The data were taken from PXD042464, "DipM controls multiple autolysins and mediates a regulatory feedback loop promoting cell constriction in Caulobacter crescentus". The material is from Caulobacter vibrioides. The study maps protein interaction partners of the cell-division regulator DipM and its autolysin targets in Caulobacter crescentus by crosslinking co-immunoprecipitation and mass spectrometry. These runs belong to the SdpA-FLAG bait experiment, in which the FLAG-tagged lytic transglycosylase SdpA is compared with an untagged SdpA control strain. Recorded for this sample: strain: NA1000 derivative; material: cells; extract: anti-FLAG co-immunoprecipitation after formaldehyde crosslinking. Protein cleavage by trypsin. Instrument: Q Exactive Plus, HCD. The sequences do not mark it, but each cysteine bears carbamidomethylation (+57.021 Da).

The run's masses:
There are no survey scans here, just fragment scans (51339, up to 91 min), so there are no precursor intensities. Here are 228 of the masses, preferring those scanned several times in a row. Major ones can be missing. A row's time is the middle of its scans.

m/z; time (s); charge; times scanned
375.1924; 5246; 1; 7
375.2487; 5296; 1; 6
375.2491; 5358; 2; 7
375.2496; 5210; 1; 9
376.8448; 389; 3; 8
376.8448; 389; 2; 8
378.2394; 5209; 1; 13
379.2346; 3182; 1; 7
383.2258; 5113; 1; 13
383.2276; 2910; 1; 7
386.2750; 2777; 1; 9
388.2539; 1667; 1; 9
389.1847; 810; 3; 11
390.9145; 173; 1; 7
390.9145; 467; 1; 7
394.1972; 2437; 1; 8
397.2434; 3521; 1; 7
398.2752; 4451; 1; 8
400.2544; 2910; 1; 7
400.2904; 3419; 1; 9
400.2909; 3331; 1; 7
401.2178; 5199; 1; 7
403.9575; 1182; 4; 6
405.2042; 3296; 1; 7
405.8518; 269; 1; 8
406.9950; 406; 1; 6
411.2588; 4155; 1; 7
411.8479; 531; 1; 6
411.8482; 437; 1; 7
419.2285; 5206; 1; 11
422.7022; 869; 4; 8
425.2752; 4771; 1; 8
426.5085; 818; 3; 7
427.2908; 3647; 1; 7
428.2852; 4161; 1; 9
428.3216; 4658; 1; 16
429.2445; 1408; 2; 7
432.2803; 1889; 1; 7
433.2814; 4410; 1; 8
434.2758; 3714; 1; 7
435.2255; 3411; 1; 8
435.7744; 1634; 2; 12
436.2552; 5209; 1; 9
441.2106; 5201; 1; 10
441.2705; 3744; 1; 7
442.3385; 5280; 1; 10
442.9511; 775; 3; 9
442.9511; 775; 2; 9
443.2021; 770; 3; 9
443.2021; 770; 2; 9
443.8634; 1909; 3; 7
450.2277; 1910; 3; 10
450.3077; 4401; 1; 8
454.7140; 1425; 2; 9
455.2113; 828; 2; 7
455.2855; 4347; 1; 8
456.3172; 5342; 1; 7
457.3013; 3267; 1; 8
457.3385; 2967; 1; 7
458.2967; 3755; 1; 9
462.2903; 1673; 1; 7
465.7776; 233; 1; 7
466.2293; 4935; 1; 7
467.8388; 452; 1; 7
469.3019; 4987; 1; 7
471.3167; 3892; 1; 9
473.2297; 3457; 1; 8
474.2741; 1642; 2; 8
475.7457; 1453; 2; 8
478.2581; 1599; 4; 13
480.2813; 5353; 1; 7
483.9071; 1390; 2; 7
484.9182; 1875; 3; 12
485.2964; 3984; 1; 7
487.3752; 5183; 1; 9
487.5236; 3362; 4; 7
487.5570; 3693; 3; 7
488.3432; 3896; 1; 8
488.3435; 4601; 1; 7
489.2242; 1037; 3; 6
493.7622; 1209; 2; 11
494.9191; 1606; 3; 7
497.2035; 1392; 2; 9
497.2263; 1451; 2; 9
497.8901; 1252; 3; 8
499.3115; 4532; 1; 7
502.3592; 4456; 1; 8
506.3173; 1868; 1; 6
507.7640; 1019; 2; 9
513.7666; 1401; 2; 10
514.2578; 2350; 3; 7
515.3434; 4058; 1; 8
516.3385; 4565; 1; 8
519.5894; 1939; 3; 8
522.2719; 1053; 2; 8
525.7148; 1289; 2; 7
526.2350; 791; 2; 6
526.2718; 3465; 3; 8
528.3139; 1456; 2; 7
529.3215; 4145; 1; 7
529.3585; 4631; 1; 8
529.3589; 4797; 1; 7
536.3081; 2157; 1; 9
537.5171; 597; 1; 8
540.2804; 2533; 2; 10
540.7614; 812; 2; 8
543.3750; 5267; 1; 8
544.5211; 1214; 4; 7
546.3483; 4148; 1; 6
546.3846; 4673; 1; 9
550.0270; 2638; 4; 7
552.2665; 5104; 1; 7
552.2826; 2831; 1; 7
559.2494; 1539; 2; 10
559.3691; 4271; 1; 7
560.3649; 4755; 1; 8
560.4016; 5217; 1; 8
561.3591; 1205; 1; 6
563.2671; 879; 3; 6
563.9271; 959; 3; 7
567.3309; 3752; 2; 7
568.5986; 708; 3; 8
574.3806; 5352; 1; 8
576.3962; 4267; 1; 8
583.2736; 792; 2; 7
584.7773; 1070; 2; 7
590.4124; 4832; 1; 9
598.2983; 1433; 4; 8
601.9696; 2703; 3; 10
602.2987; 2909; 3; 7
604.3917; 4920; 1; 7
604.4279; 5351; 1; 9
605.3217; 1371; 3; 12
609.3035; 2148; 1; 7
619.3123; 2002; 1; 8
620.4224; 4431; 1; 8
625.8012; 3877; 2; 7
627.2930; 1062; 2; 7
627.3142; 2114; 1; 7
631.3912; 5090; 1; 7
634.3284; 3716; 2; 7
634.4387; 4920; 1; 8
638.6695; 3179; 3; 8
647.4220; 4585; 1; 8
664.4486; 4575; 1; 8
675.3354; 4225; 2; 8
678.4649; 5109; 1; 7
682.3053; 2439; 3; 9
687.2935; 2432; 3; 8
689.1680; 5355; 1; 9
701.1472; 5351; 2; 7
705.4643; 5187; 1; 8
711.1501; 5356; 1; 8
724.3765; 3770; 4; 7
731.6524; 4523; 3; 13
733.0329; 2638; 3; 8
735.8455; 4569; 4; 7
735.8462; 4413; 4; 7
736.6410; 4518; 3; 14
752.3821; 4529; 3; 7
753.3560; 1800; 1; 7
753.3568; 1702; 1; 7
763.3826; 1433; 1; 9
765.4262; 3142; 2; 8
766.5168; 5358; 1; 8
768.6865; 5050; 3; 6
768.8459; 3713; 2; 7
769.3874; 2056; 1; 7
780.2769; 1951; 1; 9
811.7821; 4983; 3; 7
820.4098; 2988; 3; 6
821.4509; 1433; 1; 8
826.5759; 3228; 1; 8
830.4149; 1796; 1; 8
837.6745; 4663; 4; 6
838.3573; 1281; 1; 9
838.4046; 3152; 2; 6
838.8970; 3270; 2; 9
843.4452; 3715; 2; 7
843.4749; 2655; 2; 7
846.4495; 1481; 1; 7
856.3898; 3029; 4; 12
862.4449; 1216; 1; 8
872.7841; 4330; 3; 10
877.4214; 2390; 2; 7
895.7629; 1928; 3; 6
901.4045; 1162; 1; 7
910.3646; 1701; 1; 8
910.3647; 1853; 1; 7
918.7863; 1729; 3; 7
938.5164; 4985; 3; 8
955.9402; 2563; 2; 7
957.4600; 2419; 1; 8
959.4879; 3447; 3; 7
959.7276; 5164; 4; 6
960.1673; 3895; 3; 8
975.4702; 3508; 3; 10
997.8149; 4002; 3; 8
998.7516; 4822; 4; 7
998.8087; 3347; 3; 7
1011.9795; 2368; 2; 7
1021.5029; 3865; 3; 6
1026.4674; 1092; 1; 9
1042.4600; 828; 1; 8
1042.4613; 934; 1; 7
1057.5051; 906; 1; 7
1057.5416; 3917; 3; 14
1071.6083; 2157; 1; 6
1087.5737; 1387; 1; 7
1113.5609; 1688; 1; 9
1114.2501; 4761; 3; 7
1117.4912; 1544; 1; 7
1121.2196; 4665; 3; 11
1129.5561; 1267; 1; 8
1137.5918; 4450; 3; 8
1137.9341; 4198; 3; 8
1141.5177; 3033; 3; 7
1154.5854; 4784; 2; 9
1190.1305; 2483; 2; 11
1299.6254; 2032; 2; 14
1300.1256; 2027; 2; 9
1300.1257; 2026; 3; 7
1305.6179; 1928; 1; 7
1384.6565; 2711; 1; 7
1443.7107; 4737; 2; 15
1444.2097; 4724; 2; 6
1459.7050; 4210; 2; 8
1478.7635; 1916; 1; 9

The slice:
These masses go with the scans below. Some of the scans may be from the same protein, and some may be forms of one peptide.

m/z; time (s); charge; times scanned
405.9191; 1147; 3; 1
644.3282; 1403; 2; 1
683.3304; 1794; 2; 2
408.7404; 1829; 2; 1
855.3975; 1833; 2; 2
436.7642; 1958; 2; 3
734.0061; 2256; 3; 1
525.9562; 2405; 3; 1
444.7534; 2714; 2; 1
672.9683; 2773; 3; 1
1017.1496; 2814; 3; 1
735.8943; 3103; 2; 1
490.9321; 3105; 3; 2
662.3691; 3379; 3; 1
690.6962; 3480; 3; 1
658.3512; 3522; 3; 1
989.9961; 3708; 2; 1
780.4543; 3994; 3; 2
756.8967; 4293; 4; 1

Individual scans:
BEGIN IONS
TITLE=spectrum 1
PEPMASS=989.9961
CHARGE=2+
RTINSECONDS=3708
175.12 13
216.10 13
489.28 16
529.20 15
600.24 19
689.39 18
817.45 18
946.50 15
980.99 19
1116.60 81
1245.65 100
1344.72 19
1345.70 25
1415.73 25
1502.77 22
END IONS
Explained peaks: y12 at 1245.65, y11 at 1116.60, y14 at 1415.73, y15 at 1502.77, precursor-H2O++ at 980.99, y13 at 1344.72, y7 at 689.39, y8 at 817.45, y5 at 489.28, y9 at 946.50, y1 at 175.12, b2 at 216.10
Best candidate: QSFNSAVEGLEQSISGVAR
Probability correct: 99%
Other candidates: none

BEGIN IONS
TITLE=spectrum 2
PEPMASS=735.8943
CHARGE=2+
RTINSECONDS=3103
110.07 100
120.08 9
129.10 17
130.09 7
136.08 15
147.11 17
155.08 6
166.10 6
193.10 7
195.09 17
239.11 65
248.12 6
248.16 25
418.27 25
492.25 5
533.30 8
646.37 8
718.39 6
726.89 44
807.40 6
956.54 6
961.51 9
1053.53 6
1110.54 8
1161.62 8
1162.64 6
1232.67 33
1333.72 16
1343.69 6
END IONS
Explained peaks: H immonium at 110.07, b2 at 239.11, precursor-H2O++ at 726.89, y12 at 1232.67, y2 at 248.16, y4 at 418.27, y1-H2O at 129.10, y1 at 147.11, y13 at 1333.72, y9 at 961.51, y11 at 1161.62, y6 at 646.37, y5 at 533.30, b11 at 1110.54, y1-NH3 at 130.09, b8-H2O at 807.40, b10 at 1053.53, b5-H2O at 492.25
Best candidate: HTASLESVLDGLTK
Probability correct: 99%
Other candidates: none

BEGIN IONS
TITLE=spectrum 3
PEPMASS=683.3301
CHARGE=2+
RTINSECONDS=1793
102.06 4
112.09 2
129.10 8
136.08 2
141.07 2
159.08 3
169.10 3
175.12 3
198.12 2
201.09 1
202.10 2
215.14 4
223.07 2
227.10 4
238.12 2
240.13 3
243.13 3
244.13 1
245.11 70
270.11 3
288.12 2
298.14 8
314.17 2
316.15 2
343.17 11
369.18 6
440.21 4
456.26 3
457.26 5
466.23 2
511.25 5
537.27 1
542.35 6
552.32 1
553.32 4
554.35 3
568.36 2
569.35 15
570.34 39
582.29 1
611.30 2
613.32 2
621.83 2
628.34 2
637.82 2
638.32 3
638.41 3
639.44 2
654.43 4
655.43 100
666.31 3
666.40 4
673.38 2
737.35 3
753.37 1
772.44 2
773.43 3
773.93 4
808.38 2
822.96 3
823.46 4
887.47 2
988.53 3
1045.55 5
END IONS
Explained peaks: y2 at 245.11, y3-H2O at 298.14, y4-H2O at 369.18, internal PAAEAA at 511.25, internal PAAEA at 440.21, y2-H2O at 227.10, a2 at 215.14, a1 at 102.06, b2 at 243.13, internal APA at 240.13, y8-H2O at 737.35, y9-H2O at 808.38, y3 at 316.15, b6 at 611.30, internal PEAPA at 466.23, b3 at 314.17, internal PEAPAA at 537.27
Best candidate: ELAPEAPAAEAAPE
Probability correct: 65%
Other candidates: none

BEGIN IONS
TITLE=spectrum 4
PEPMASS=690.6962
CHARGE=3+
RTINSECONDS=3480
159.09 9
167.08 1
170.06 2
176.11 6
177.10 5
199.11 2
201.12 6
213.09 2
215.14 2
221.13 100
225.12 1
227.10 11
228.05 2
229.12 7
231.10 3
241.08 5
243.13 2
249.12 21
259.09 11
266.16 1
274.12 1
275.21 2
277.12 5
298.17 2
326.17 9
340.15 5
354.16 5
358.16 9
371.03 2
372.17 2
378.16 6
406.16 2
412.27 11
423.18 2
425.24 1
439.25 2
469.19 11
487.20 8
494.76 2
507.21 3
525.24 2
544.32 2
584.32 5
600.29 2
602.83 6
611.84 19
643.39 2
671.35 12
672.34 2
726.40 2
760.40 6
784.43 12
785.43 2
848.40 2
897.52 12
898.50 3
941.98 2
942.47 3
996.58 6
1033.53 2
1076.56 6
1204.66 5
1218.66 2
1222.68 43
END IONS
Explained peaks: a2 at 221.13, y11 at 1222.68, b2 at 249.12, y11++ at 611.84, y6 at 671.35, y7 at 784.43, y8 at 897.52, internal PE at 227.10, y3 at 412.27, internal EE at 259.09, internal DIP at 326.17, internal ELD at 358.16, internal EELD at 487.20, internal LD at 229.12, y11-H2O++ at 602.83, internal LS at 201.12, b3 at 378.16, y9 at 996.58, internal FE at 277.12, y5 at 584.32, y11-H2O at 1204.66, internal ELD-H2O at 340.15, internal EEL-H2O at 354.16, internal EE-H2O at 241.08, internal EE-CO at 231.10, b4 at 507.21, internal PE-CO at 199.11, internal LDIP at 439.25, y2 at 275.21, internal EL-CO at 215.14, internal EEL at 372.17, b7 at 848.40, internal EL at 243.13, internal EL-H2O at 225.12, internal HK at 266.16
Best candidate: TFEELDIPEVLLSGDHKK
Probability correct: 99%
Other candidates: none

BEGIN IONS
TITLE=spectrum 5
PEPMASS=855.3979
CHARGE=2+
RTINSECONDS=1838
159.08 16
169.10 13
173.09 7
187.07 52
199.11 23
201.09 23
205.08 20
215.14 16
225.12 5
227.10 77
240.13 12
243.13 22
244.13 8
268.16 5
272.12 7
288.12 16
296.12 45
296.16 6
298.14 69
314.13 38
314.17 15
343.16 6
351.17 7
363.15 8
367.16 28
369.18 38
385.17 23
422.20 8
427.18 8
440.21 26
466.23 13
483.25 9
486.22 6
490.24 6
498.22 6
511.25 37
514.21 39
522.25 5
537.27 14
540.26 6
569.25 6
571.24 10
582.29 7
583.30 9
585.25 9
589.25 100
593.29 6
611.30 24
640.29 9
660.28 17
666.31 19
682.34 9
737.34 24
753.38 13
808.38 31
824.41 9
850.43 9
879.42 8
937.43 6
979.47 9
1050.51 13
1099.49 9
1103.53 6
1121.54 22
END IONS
Explained peaks: y6 at 589.25, internal APE at 298.14, y2-H2O at 187.07, internal PES-H2O at 296.12, internal PESAE at 514.21, internal PES at 314.13, internal APEA at 369.18, internal PAAEAA at 511.25, internal PAAEA at 440.21, b6 at 611.30, internal APES at 385.17, b12 at 1121.54, b2 at 243.13, y2 at 205.08, y7 at 660.28, a2 at 215.14, internal ESA at 288.12, b3 at 314.17, internal PEAPAA at 537.27, b11 at 1050.51, internal PEAPA at 466.23, internal APA at 240.13, y6-H2O at 571.24, y12 at 1099.49, a6 at 583.30, b10 at 979.47, b9 at 850.43, y4 at 363.15, internal AAE at 272.12, b12-H2O at 1103.53, b5 at 540.26, internal AAEA at 343.16, b3-H2O at 296.16, b6-H2O at 593.29, b2-H2O at 225.12, b5-H2O at 522.25
Best candidate: ELAPEAPAAEAAPESAEG
Probability correct: 99%
Other candidates: none

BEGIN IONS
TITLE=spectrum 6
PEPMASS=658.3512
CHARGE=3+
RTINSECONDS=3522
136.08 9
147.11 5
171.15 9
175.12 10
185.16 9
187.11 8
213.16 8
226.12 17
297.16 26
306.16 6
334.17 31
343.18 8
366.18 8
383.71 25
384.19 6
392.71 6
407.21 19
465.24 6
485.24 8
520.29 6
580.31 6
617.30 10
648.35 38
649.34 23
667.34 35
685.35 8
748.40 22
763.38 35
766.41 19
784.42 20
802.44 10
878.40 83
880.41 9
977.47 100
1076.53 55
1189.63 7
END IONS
Explained peaks: y8 at 977.47, y7 at 878.40, y9 at 1076.53, y5 at 648.35, y6 at 763.38, b7-H2O at 667.34, b3 at 297.16, b8 at 784.42, y3 at 407.21, b8-H2O at 766.41, b2 at 226.12, y1 at 175.12, internal VL-CO at 185.16, b5 at 485.24, b7 at 685.35, b4-H2O at 366.18, internal VL at 213.16, internal SV at 187.11, y10 at 1189.63, b4 at 384.19, b6-H2O at 580.31, y2 at 306.16, y4 at 520.29
Best candidate: PQASTISVLVVDDQLTMR
Probability correct: 99%
Other candidates: none

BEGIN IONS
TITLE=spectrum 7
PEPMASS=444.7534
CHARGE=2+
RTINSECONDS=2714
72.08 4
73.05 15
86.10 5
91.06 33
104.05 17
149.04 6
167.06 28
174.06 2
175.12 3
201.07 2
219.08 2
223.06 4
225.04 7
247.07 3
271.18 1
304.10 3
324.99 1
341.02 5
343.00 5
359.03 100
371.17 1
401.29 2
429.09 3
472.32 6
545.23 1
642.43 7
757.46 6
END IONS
Explained peaks: M immonium at 104.05, y6 at 642.43, y4 at 472.32, y7 at 757.46, L/I immonium at 86.10, b2 at 247.07, b3 at 304.10, y1 at 175.12, a2 at 219.08, y3 at 401.29, y2-NH3 at 271.18
Best candidate: MDGLALLR
Probability correct: 99%
Other candidates: none

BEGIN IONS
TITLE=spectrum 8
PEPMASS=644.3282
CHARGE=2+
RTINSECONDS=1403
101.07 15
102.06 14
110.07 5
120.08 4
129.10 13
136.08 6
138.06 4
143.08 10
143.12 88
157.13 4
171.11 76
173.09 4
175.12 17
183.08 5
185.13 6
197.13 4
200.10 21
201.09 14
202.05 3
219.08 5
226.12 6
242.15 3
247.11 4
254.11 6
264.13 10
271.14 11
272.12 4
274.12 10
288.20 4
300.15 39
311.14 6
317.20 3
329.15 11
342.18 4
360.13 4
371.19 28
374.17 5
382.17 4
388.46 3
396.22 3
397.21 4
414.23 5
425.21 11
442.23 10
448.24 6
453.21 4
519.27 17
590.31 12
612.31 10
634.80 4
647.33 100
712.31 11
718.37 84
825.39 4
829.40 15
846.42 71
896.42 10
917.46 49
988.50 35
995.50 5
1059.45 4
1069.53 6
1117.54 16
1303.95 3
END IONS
Explained peaks: y6 at 647.33, a2 at 143.12, y7 at 718.37, b2 at 171.11, y8 at 846.42, y9 at 917.46, b3 at 300.15, y10 at 988.50, b4 at 371.19, internal AQ at 200.10, y1 at 175.12, y4 at 519.27, y11 at 1117.54, y8-NH3 at 829.40, Q immonium at 101.07, internal EA at 201.09, E immonium at 102.06, y5 at 590.31, internal AAQ at 271.14, b5 at 442.23, internal AA at 143.08, y3 at 448.24, internal EAA-H2O at 254.11, internal EA-H2O at 183.08, a5 at 414.23, internal GAAC at 360.13, internal EA-CO at 173.09, y2 at 288.20, internal EAA at 272.12, internal AAQA at 342.18
Best candidate: GIEAAQAGAACLR
Probability correct: 99%
Other candidates: none

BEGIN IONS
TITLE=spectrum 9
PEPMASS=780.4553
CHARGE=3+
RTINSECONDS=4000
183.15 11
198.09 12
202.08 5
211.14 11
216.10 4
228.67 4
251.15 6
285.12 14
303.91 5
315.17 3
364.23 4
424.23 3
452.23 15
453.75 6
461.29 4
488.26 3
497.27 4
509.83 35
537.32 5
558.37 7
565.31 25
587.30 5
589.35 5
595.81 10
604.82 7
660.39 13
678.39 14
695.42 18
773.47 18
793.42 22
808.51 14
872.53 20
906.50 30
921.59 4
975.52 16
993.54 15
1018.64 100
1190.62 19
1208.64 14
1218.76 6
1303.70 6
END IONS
Explained peaks: y9 at 1018.64, y9++ at 509.83, b8 at 906.50, b5 at 565.31, b7 at 793.42, b11-H2O at 1190.62, y6 at 695.42, b9-H2O at 975.52, b4 at 452.23, b9 at 993.54, y7 at 808.51, b11 at 1208.64, b6 at 678.39, b6-H2O at 660.39, internal SQ-H2O at 198.09, internal IP-CO at 183.15, internal IP at 211.14, b11-H2O++ at 595.81, y5 at 558.37, b11++ at 604.82, b12-H2O at 1303.70, y11 at 1218.76, b8++ at 453.75, internal IH at 251.15, b2 at 202.08, a5 at 537.32, internal PLLHQ at 589.35, y8 at 921.59, b9++ at 497.27, y8++ at 461.29, internal IHI at 364.23, internal SQ at 216.10, a4 at 424.23, b3 at 315.17, b9-H2O++ at 488.26
Best candidate: SNIHIIDLSQSIPLLHQALVK
Probability correct: 99%
Other candidates: none

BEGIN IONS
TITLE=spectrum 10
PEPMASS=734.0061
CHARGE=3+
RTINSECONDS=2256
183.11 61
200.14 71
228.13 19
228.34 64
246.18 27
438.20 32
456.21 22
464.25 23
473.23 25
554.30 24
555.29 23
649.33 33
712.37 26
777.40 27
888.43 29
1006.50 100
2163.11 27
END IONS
Explained peaks: y9 at 1006.50, a2 at 200.14, y6 at 649.33, y8-NH3 at 888.43, y2 at 246.18, y7 at 777.40, b8-H2O at 712.37, b5 at 473.23, b6-H2O at 554.30, y4 at 464.25, b5-NH3 at 456.21, b2 at 228.13
Best candidate: QVSSAVASMDSMTQQNASMVK
Probability correct: 90%
Other candidates: none

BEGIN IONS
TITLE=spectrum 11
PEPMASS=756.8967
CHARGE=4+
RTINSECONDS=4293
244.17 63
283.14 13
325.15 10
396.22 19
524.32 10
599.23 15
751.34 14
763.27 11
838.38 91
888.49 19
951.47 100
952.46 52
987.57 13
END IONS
Explained peaks: y8 at 951.47, y7 at 838.38, y2 at 244.17, internal PANL at 396.22, b6 at 599.23, y6 at 751.34, internal PAN at 283.14
Best candidate: EAPDGEEALKNLLAKPANLVISDFNMPK
Probability correct: 60%
Other candidates: none

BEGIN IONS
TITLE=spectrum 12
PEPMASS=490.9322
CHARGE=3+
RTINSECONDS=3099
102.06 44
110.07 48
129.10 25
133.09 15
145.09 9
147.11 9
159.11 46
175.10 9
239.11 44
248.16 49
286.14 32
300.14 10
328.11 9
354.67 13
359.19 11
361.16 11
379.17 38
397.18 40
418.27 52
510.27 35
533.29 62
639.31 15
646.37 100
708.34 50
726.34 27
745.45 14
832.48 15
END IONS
The same neutral mass as scan 2, in a different charge state and at about the same time. Shared peaks include scan 2's b2, y1, y2, y4, y5 and y6.
Explained peaks: y6 at 646.37, y5 at 533.29, y4 at 418.27, b7-H2O at 708.34, y2 at 248.16, H immonium at 110.07, E immonium at 102.06, b2 at 239.11, b4 at 397.18, b4-H2O at 379.17, b5 at 510.27, internal LDG at 286.14, b7 at 726.34, y1-H2O at 129.10, b6 at 639.31, y8 at 832.48, y7 at 745.45, b7-H2O++ at 354.67, y1 at 147.11
Best candidate: HTASLESVLDGLTK
Probability correct: 99%
Other candidates: none

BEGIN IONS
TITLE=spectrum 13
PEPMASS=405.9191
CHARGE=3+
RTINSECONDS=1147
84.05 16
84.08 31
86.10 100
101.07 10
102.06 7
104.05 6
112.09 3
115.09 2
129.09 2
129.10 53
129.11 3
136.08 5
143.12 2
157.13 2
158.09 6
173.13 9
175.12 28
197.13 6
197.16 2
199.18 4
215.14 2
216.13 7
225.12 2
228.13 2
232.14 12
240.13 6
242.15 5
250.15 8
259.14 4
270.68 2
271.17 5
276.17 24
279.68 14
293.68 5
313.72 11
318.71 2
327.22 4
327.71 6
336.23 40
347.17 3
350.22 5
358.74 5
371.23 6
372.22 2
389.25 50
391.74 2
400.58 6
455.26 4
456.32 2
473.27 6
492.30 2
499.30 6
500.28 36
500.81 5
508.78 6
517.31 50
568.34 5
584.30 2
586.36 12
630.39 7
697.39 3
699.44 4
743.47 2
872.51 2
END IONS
Explained peaks: L/I immonium at 86.10, y3 at 389.25, y4 at 517.31, y4-NH3 at 500.28, K-NH3 immonium at 84.08, y1 at 175.12, y2 at 276.17, E-H2O immonium at 84.05, b5 at 586.36, Q immonium at 101.07, y4-H2O++ at 250.15, y5 at 630.39, b2 at 216.13, E immonium at 102.06, y1-NH3 at 158.09, internal KEL at 371.23, b4 at 473.27, internal LT-H2O at 197.13, y4-H2O at 499.30, b5++ at 293.68, b6++ at 350.22, b5-H2O at 568.34, internal LQ at 242.15, y8++ at 500.81, y2-NH3 at 259.14, b6 at 699.44, b4-H2O at 455.26, R-NH3 immonium at 112.09, R immonium at 129.11, y7 at 872.51, y3-NH3 at 372.22, b4-H2O++ at 228.13, y8-NH3++ at 492.30, y6 at 743.47, internal LT at 215.14
Best candidate: SKKELLQLTR
Probability correct: 99%
Other candidates: none

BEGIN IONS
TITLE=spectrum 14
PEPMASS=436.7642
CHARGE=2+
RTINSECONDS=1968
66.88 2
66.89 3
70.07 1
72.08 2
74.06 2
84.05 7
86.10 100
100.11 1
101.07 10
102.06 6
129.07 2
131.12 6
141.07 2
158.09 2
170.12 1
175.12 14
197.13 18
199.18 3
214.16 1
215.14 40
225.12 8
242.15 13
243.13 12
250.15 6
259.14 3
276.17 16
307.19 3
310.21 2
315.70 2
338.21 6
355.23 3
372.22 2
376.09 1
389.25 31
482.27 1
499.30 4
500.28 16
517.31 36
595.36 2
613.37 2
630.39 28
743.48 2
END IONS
Against scan 13, the neutral mass is about 343.22 Da lighter. Recurring here: that scan's y1, y2, y3, y4, y5 and y6. Shifted by that mass: that scan's b5 to 243.13 (b2 here).
Explained peaks: L/I immonium at 86.10, a2 at 215.14, y4 at 517.31, y3 at 389.25, y5 at 630.39, y2 at 276.17, y4-NH3 at 500.28, y1 at 175.12, internal LQ at 242.15, b2 at 243.13, Q immonium at 101.07, b2-H2O at 225.12, E-H2O immonium at 84.05, y4-H2O++ at 250.15, a1 at 102.06, b3-H2O at 338.21, y4-H2O at 499.30, y2-NH3 at 259.14, internal LLQ at 355.23, y5-NH3++ at 307.19, y1-NH3 at 158.09, y3-NH3 at 372.22, y5++ at 315.70, y6 at 743.48, T immonium at 74.06, y5-NH3 at 613.37, internal LQ-CO at 214.16
Best candidate: ELLQLTR
Probability correct: 99%
Other candidates: none

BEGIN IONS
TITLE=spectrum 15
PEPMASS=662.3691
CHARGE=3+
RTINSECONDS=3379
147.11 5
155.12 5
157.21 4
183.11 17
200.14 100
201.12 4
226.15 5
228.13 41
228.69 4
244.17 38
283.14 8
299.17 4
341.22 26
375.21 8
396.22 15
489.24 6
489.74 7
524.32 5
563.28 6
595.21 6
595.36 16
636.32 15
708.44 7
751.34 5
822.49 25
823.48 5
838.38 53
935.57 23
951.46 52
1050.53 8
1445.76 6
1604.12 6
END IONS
Explained peaks: a2 at 200.14, y7 at 838.38, y8 at 951.46, b2 at 228.13, y2 at 244.17, b3 at 341.22, b8 at 822.49, b9 at 935.57, internal IS-H2O at 183.11, internal PANL at 396.22, y5 at 636.32, y3 at 375.21, internal PAN at 283.14, y9 at 1050.53, b7 at 708.44, y13 at 1445.76, y4 at 489.24, y1 at 147.11, y6 at 751.34, y2-H2O at 226.15, internal ANL at 299.17, internal IS at 201.12
Best candidate: NLLAKPANLVISDFNMPK
Probability correct: 99%
Other candidates: none

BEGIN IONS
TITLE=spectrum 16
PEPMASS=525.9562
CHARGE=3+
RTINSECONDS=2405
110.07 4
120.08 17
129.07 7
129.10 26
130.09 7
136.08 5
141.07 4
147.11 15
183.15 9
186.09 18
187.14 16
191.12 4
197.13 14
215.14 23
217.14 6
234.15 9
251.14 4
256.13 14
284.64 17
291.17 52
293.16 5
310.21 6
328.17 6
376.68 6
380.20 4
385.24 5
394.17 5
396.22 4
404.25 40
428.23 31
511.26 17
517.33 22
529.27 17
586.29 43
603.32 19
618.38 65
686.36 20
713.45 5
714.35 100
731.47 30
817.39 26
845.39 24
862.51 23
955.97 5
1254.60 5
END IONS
Explained peaks: b7 at 714.35, y6 at 618.38, y3 at 291.17, b6 at 586.29, y4 at 404.25, b4 at 428.23, y7 at 731.47, y1-H2O at 129.10, b8 at 845.39, y8 at 862.51, internal LT at 215.14, y5 at 517.33, a7 at 686.36, internal GQ at 186.09, b2-NH3++ at 120.08, b5 at 529.27, b5-H2O at 511.26, b6-H2O++ at 284.64, internal LT-CO at 187.14, y1 at 147.11, internal LT-H2O at 197.13, b5-H2O++ at 256.13, y2 at 234.15, y1-NH3 at 130.09, y7-H2O at 713.45, internal TLIG at 385.24
Best candidate: RVGDTGQMLTLIGSK
Probability correct: 99%
Other candidates: none

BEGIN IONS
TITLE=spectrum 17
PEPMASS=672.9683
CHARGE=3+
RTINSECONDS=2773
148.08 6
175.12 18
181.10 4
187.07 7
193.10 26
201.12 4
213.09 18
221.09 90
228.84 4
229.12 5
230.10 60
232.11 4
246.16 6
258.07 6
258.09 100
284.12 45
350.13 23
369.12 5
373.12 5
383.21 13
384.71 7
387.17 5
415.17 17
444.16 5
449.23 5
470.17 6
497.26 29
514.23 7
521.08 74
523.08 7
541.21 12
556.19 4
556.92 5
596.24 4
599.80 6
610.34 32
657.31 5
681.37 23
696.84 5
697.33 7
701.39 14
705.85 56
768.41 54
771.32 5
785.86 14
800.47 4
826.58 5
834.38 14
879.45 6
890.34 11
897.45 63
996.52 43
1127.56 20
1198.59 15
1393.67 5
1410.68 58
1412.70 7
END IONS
Explained peaks: internal PC at 258.09, b2 at 221.09, y8 at 897.45, internal PC-CO at 230.10, y13 at 1410.68, y13++ at 705.85, y7 at 768.41, internal GEP at 284.12, y9 at 996.52, y5 at 610.34, y4 at 497.26, a2 at 193.10, y6 at 681.37, b3 at 350.13, y10 at 1127.56, internal PD at 213.09, y1 at 175.12, internal PDAM at 415.17, y11 at 1198.59, y14++ at 785.86, y15++ at 834.38, y3 at 383.21, internal PCPDA at 541.21, b8 at 890.34, internal PDAMV at 514.23, y7++ at 384.71, y13-NH3++ at 697.33, internal GE at 187.07, y11++ at 599.80, y2 at 246.16, y8-H2O at 879.45, internal PCPD at 470.17, internal CPD at 373.12, internal VE at 229.12, y13-NH3 at 1393.67, y13-H2O++ at 696.84, y8++ at 449.23, internal GEPC at 444.16, y12++ at 657.31, internal VE-CO at 201.12
Best candidate: YGEPCPDAMVESALNHAR
Probability correct: 99%
Other candidates: none

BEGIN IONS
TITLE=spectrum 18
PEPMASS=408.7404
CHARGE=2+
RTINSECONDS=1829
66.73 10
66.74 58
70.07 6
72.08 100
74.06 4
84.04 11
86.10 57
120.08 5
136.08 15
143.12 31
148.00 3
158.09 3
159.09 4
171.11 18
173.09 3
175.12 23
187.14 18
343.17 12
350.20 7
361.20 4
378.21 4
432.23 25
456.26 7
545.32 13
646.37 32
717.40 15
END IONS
Explained peaks: V immonium at 72.08, L/I immonium at 86.10, y5 at 646.37, a2 at 143.12, y3 at 432.23, y1 at 175.12, b2 at 171.11, y6 at 717.40, y4 at 545.32, y6-H2O++ at 350.20, T immonium at 74.06, W immonium at 159.09, y2 at 361.20, internal AT at 173.09, y1-NH3 at 158.09
Best candidate: VATLAWR
Probability correct: 99%
Other candidates: none

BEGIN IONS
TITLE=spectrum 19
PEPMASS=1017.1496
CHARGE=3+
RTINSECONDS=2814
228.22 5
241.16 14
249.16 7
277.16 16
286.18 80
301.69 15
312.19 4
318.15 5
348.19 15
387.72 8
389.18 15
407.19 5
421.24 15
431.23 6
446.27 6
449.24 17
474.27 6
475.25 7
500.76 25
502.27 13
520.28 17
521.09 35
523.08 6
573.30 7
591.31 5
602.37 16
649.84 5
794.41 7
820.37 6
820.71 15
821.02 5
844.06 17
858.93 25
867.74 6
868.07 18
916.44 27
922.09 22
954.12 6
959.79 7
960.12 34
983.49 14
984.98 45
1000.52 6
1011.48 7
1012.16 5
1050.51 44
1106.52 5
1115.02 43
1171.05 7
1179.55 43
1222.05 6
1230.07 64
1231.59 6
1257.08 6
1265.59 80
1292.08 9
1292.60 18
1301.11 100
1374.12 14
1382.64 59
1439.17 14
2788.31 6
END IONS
Explained peaks: y24++ at 1301.11, b3 at 286.18, y23++ at 1265.59, y22++ at 1230.07, y25++ at 1382.64, y18++ at 984.98, y19++ at 1050.51, y20++ at 1115.02, y21++ at 1179.55, y17++ at 916.44, y9++ at 500.76, y16++ at 858.93, y25+++ at 922.09, y24-NH3++ at 1292.60, b4 at 449.24, b5 at 520.28, internal LY at 277.16, y5 at 602.37, y5++ at 301.69, a4 at 421.24, internal ALY at 348.19, y25-NH3++ at 1374.12, y26++ at 1439.17, y9-NH3 at 983.49, b5-H2O at 502.27, y24-H2O++ at 1292.08, y7++ at 387.72, y15++ at 794.41, b6-H2O at 573.30, internal LY-CO at 249.16, precursor-NH3+++ at 1011.48, y21-NH3++ at 1171.05, y26+++ at 959.79, y9 at 1000.52, y23-NH3++ at 1257.08, y4 at 446.27, b4-H2O at 431.23, internal YAAT at 407.19, y20-NH3++ at 1106.52, y12++ at 649.84, b6 at 591.31
Best candidate: TALYAATEEMHDEAAFNALPEGDRLSAR
Probability correct: 99%
Other candidates: none

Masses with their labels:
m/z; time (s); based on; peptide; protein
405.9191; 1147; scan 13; SKKELLQLTR; rpsB
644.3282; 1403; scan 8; GIEAAQAGAACLR; ispG
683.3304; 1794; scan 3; ELAPEAPAAEAAPE (uncertain); rpsB, if the peptide is right
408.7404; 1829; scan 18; VATLAWR; Methyl-accepting chemotaxis protein (A0A0H3CEE6)
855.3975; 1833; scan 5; ELAPEAPAAEAAPESAEG; rpsB
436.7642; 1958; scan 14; ELLQLTR; rpsB
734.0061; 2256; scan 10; QVSSAVASMDSMTQQNASMVK; Methyl-accepting chemotaxis protein (A0A0H3CEE6)
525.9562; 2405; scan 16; RVGDTGQMLTLIGSK; Methyl-accepting chemotaxis protein (A0A0H3CEE6)
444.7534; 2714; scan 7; MDGLALLR; Chemotaxis receiver domain protein cheYII (A0A0H3C4P3)
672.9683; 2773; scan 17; YGEPCPDAMVESALNHAR; ispG
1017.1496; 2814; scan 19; TALYAATEEMHDEAAFNALPEGDRLSAR; proS
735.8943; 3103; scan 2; HTASLESVLDGLTK; proS
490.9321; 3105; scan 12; HTASLESVLDGLTK; proS
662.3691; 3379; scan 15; NLLAKPANLVISDFNMPK; Chemotaxis receiver domain protein cheYII (A0A0H3C4P3)
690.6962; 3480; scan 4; TFEELDIPEVLLSGDHKK; trmD
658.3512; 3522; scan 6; PQASTISVLVVDDQLTMR; Chemotaxis receiver domain protein cheYII (A0A0H3C4P3)
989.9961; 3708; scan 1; QSFNSAVEGLEQSISGVAR; Methyl-accepting chemotaxis protein (A0A0H3CEE6)
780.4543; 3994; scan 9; SNIHIIDLSQSIPLLHQALVK; rpsB
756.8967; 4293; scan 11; EAPDGEEALKNLLAKPANLVISDFNMPK (uncertain); Chemotaxis receiver domain protein cheYII (A0A0H3C4P3), if the peptide is right

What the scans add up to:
- Scans 1, 10, 16 and 18: 4 peptides of Methyl-accepting chemotaxis protein (CCNA_03247, A0A0H3CEE6). These scans cover residues 119-125, 327-345, 507-521 and 545-565 of its 613 residues.
- Scans 2, 12 and 19: 2 peptides of Proline--tRNA ligase (proS, B8GWT1). These scans cover residues 252-279 and 426-439 of its 443 residues.
- Scans 5, 9, 13 and 14: 4 peptides of Small ribosomal subunit protein uS2 (rpsB, B8GWS3). These scans cover residues 38-58, 131-140 and 251-268 of its 268 residues. Scan 3 may belong here too.
- Scans 6, 7 and 15: 3 peptides of Chemotaxis receiver domain protein cheYII (CCNA_00446, A0A0H3C4P3). These scans cover residues 2-19 and 46-71 of its 129 residues. Scan 11 may belong here too.
- Scans 8 and 17: 2 peptides of 4-hydroxy-3-methylbut-2-en-1-yl diphosphate synthase (flavodoxin) (ispG, Q9A9W0). These scans cover residues 101-113 and 156-173 of its 383 residues.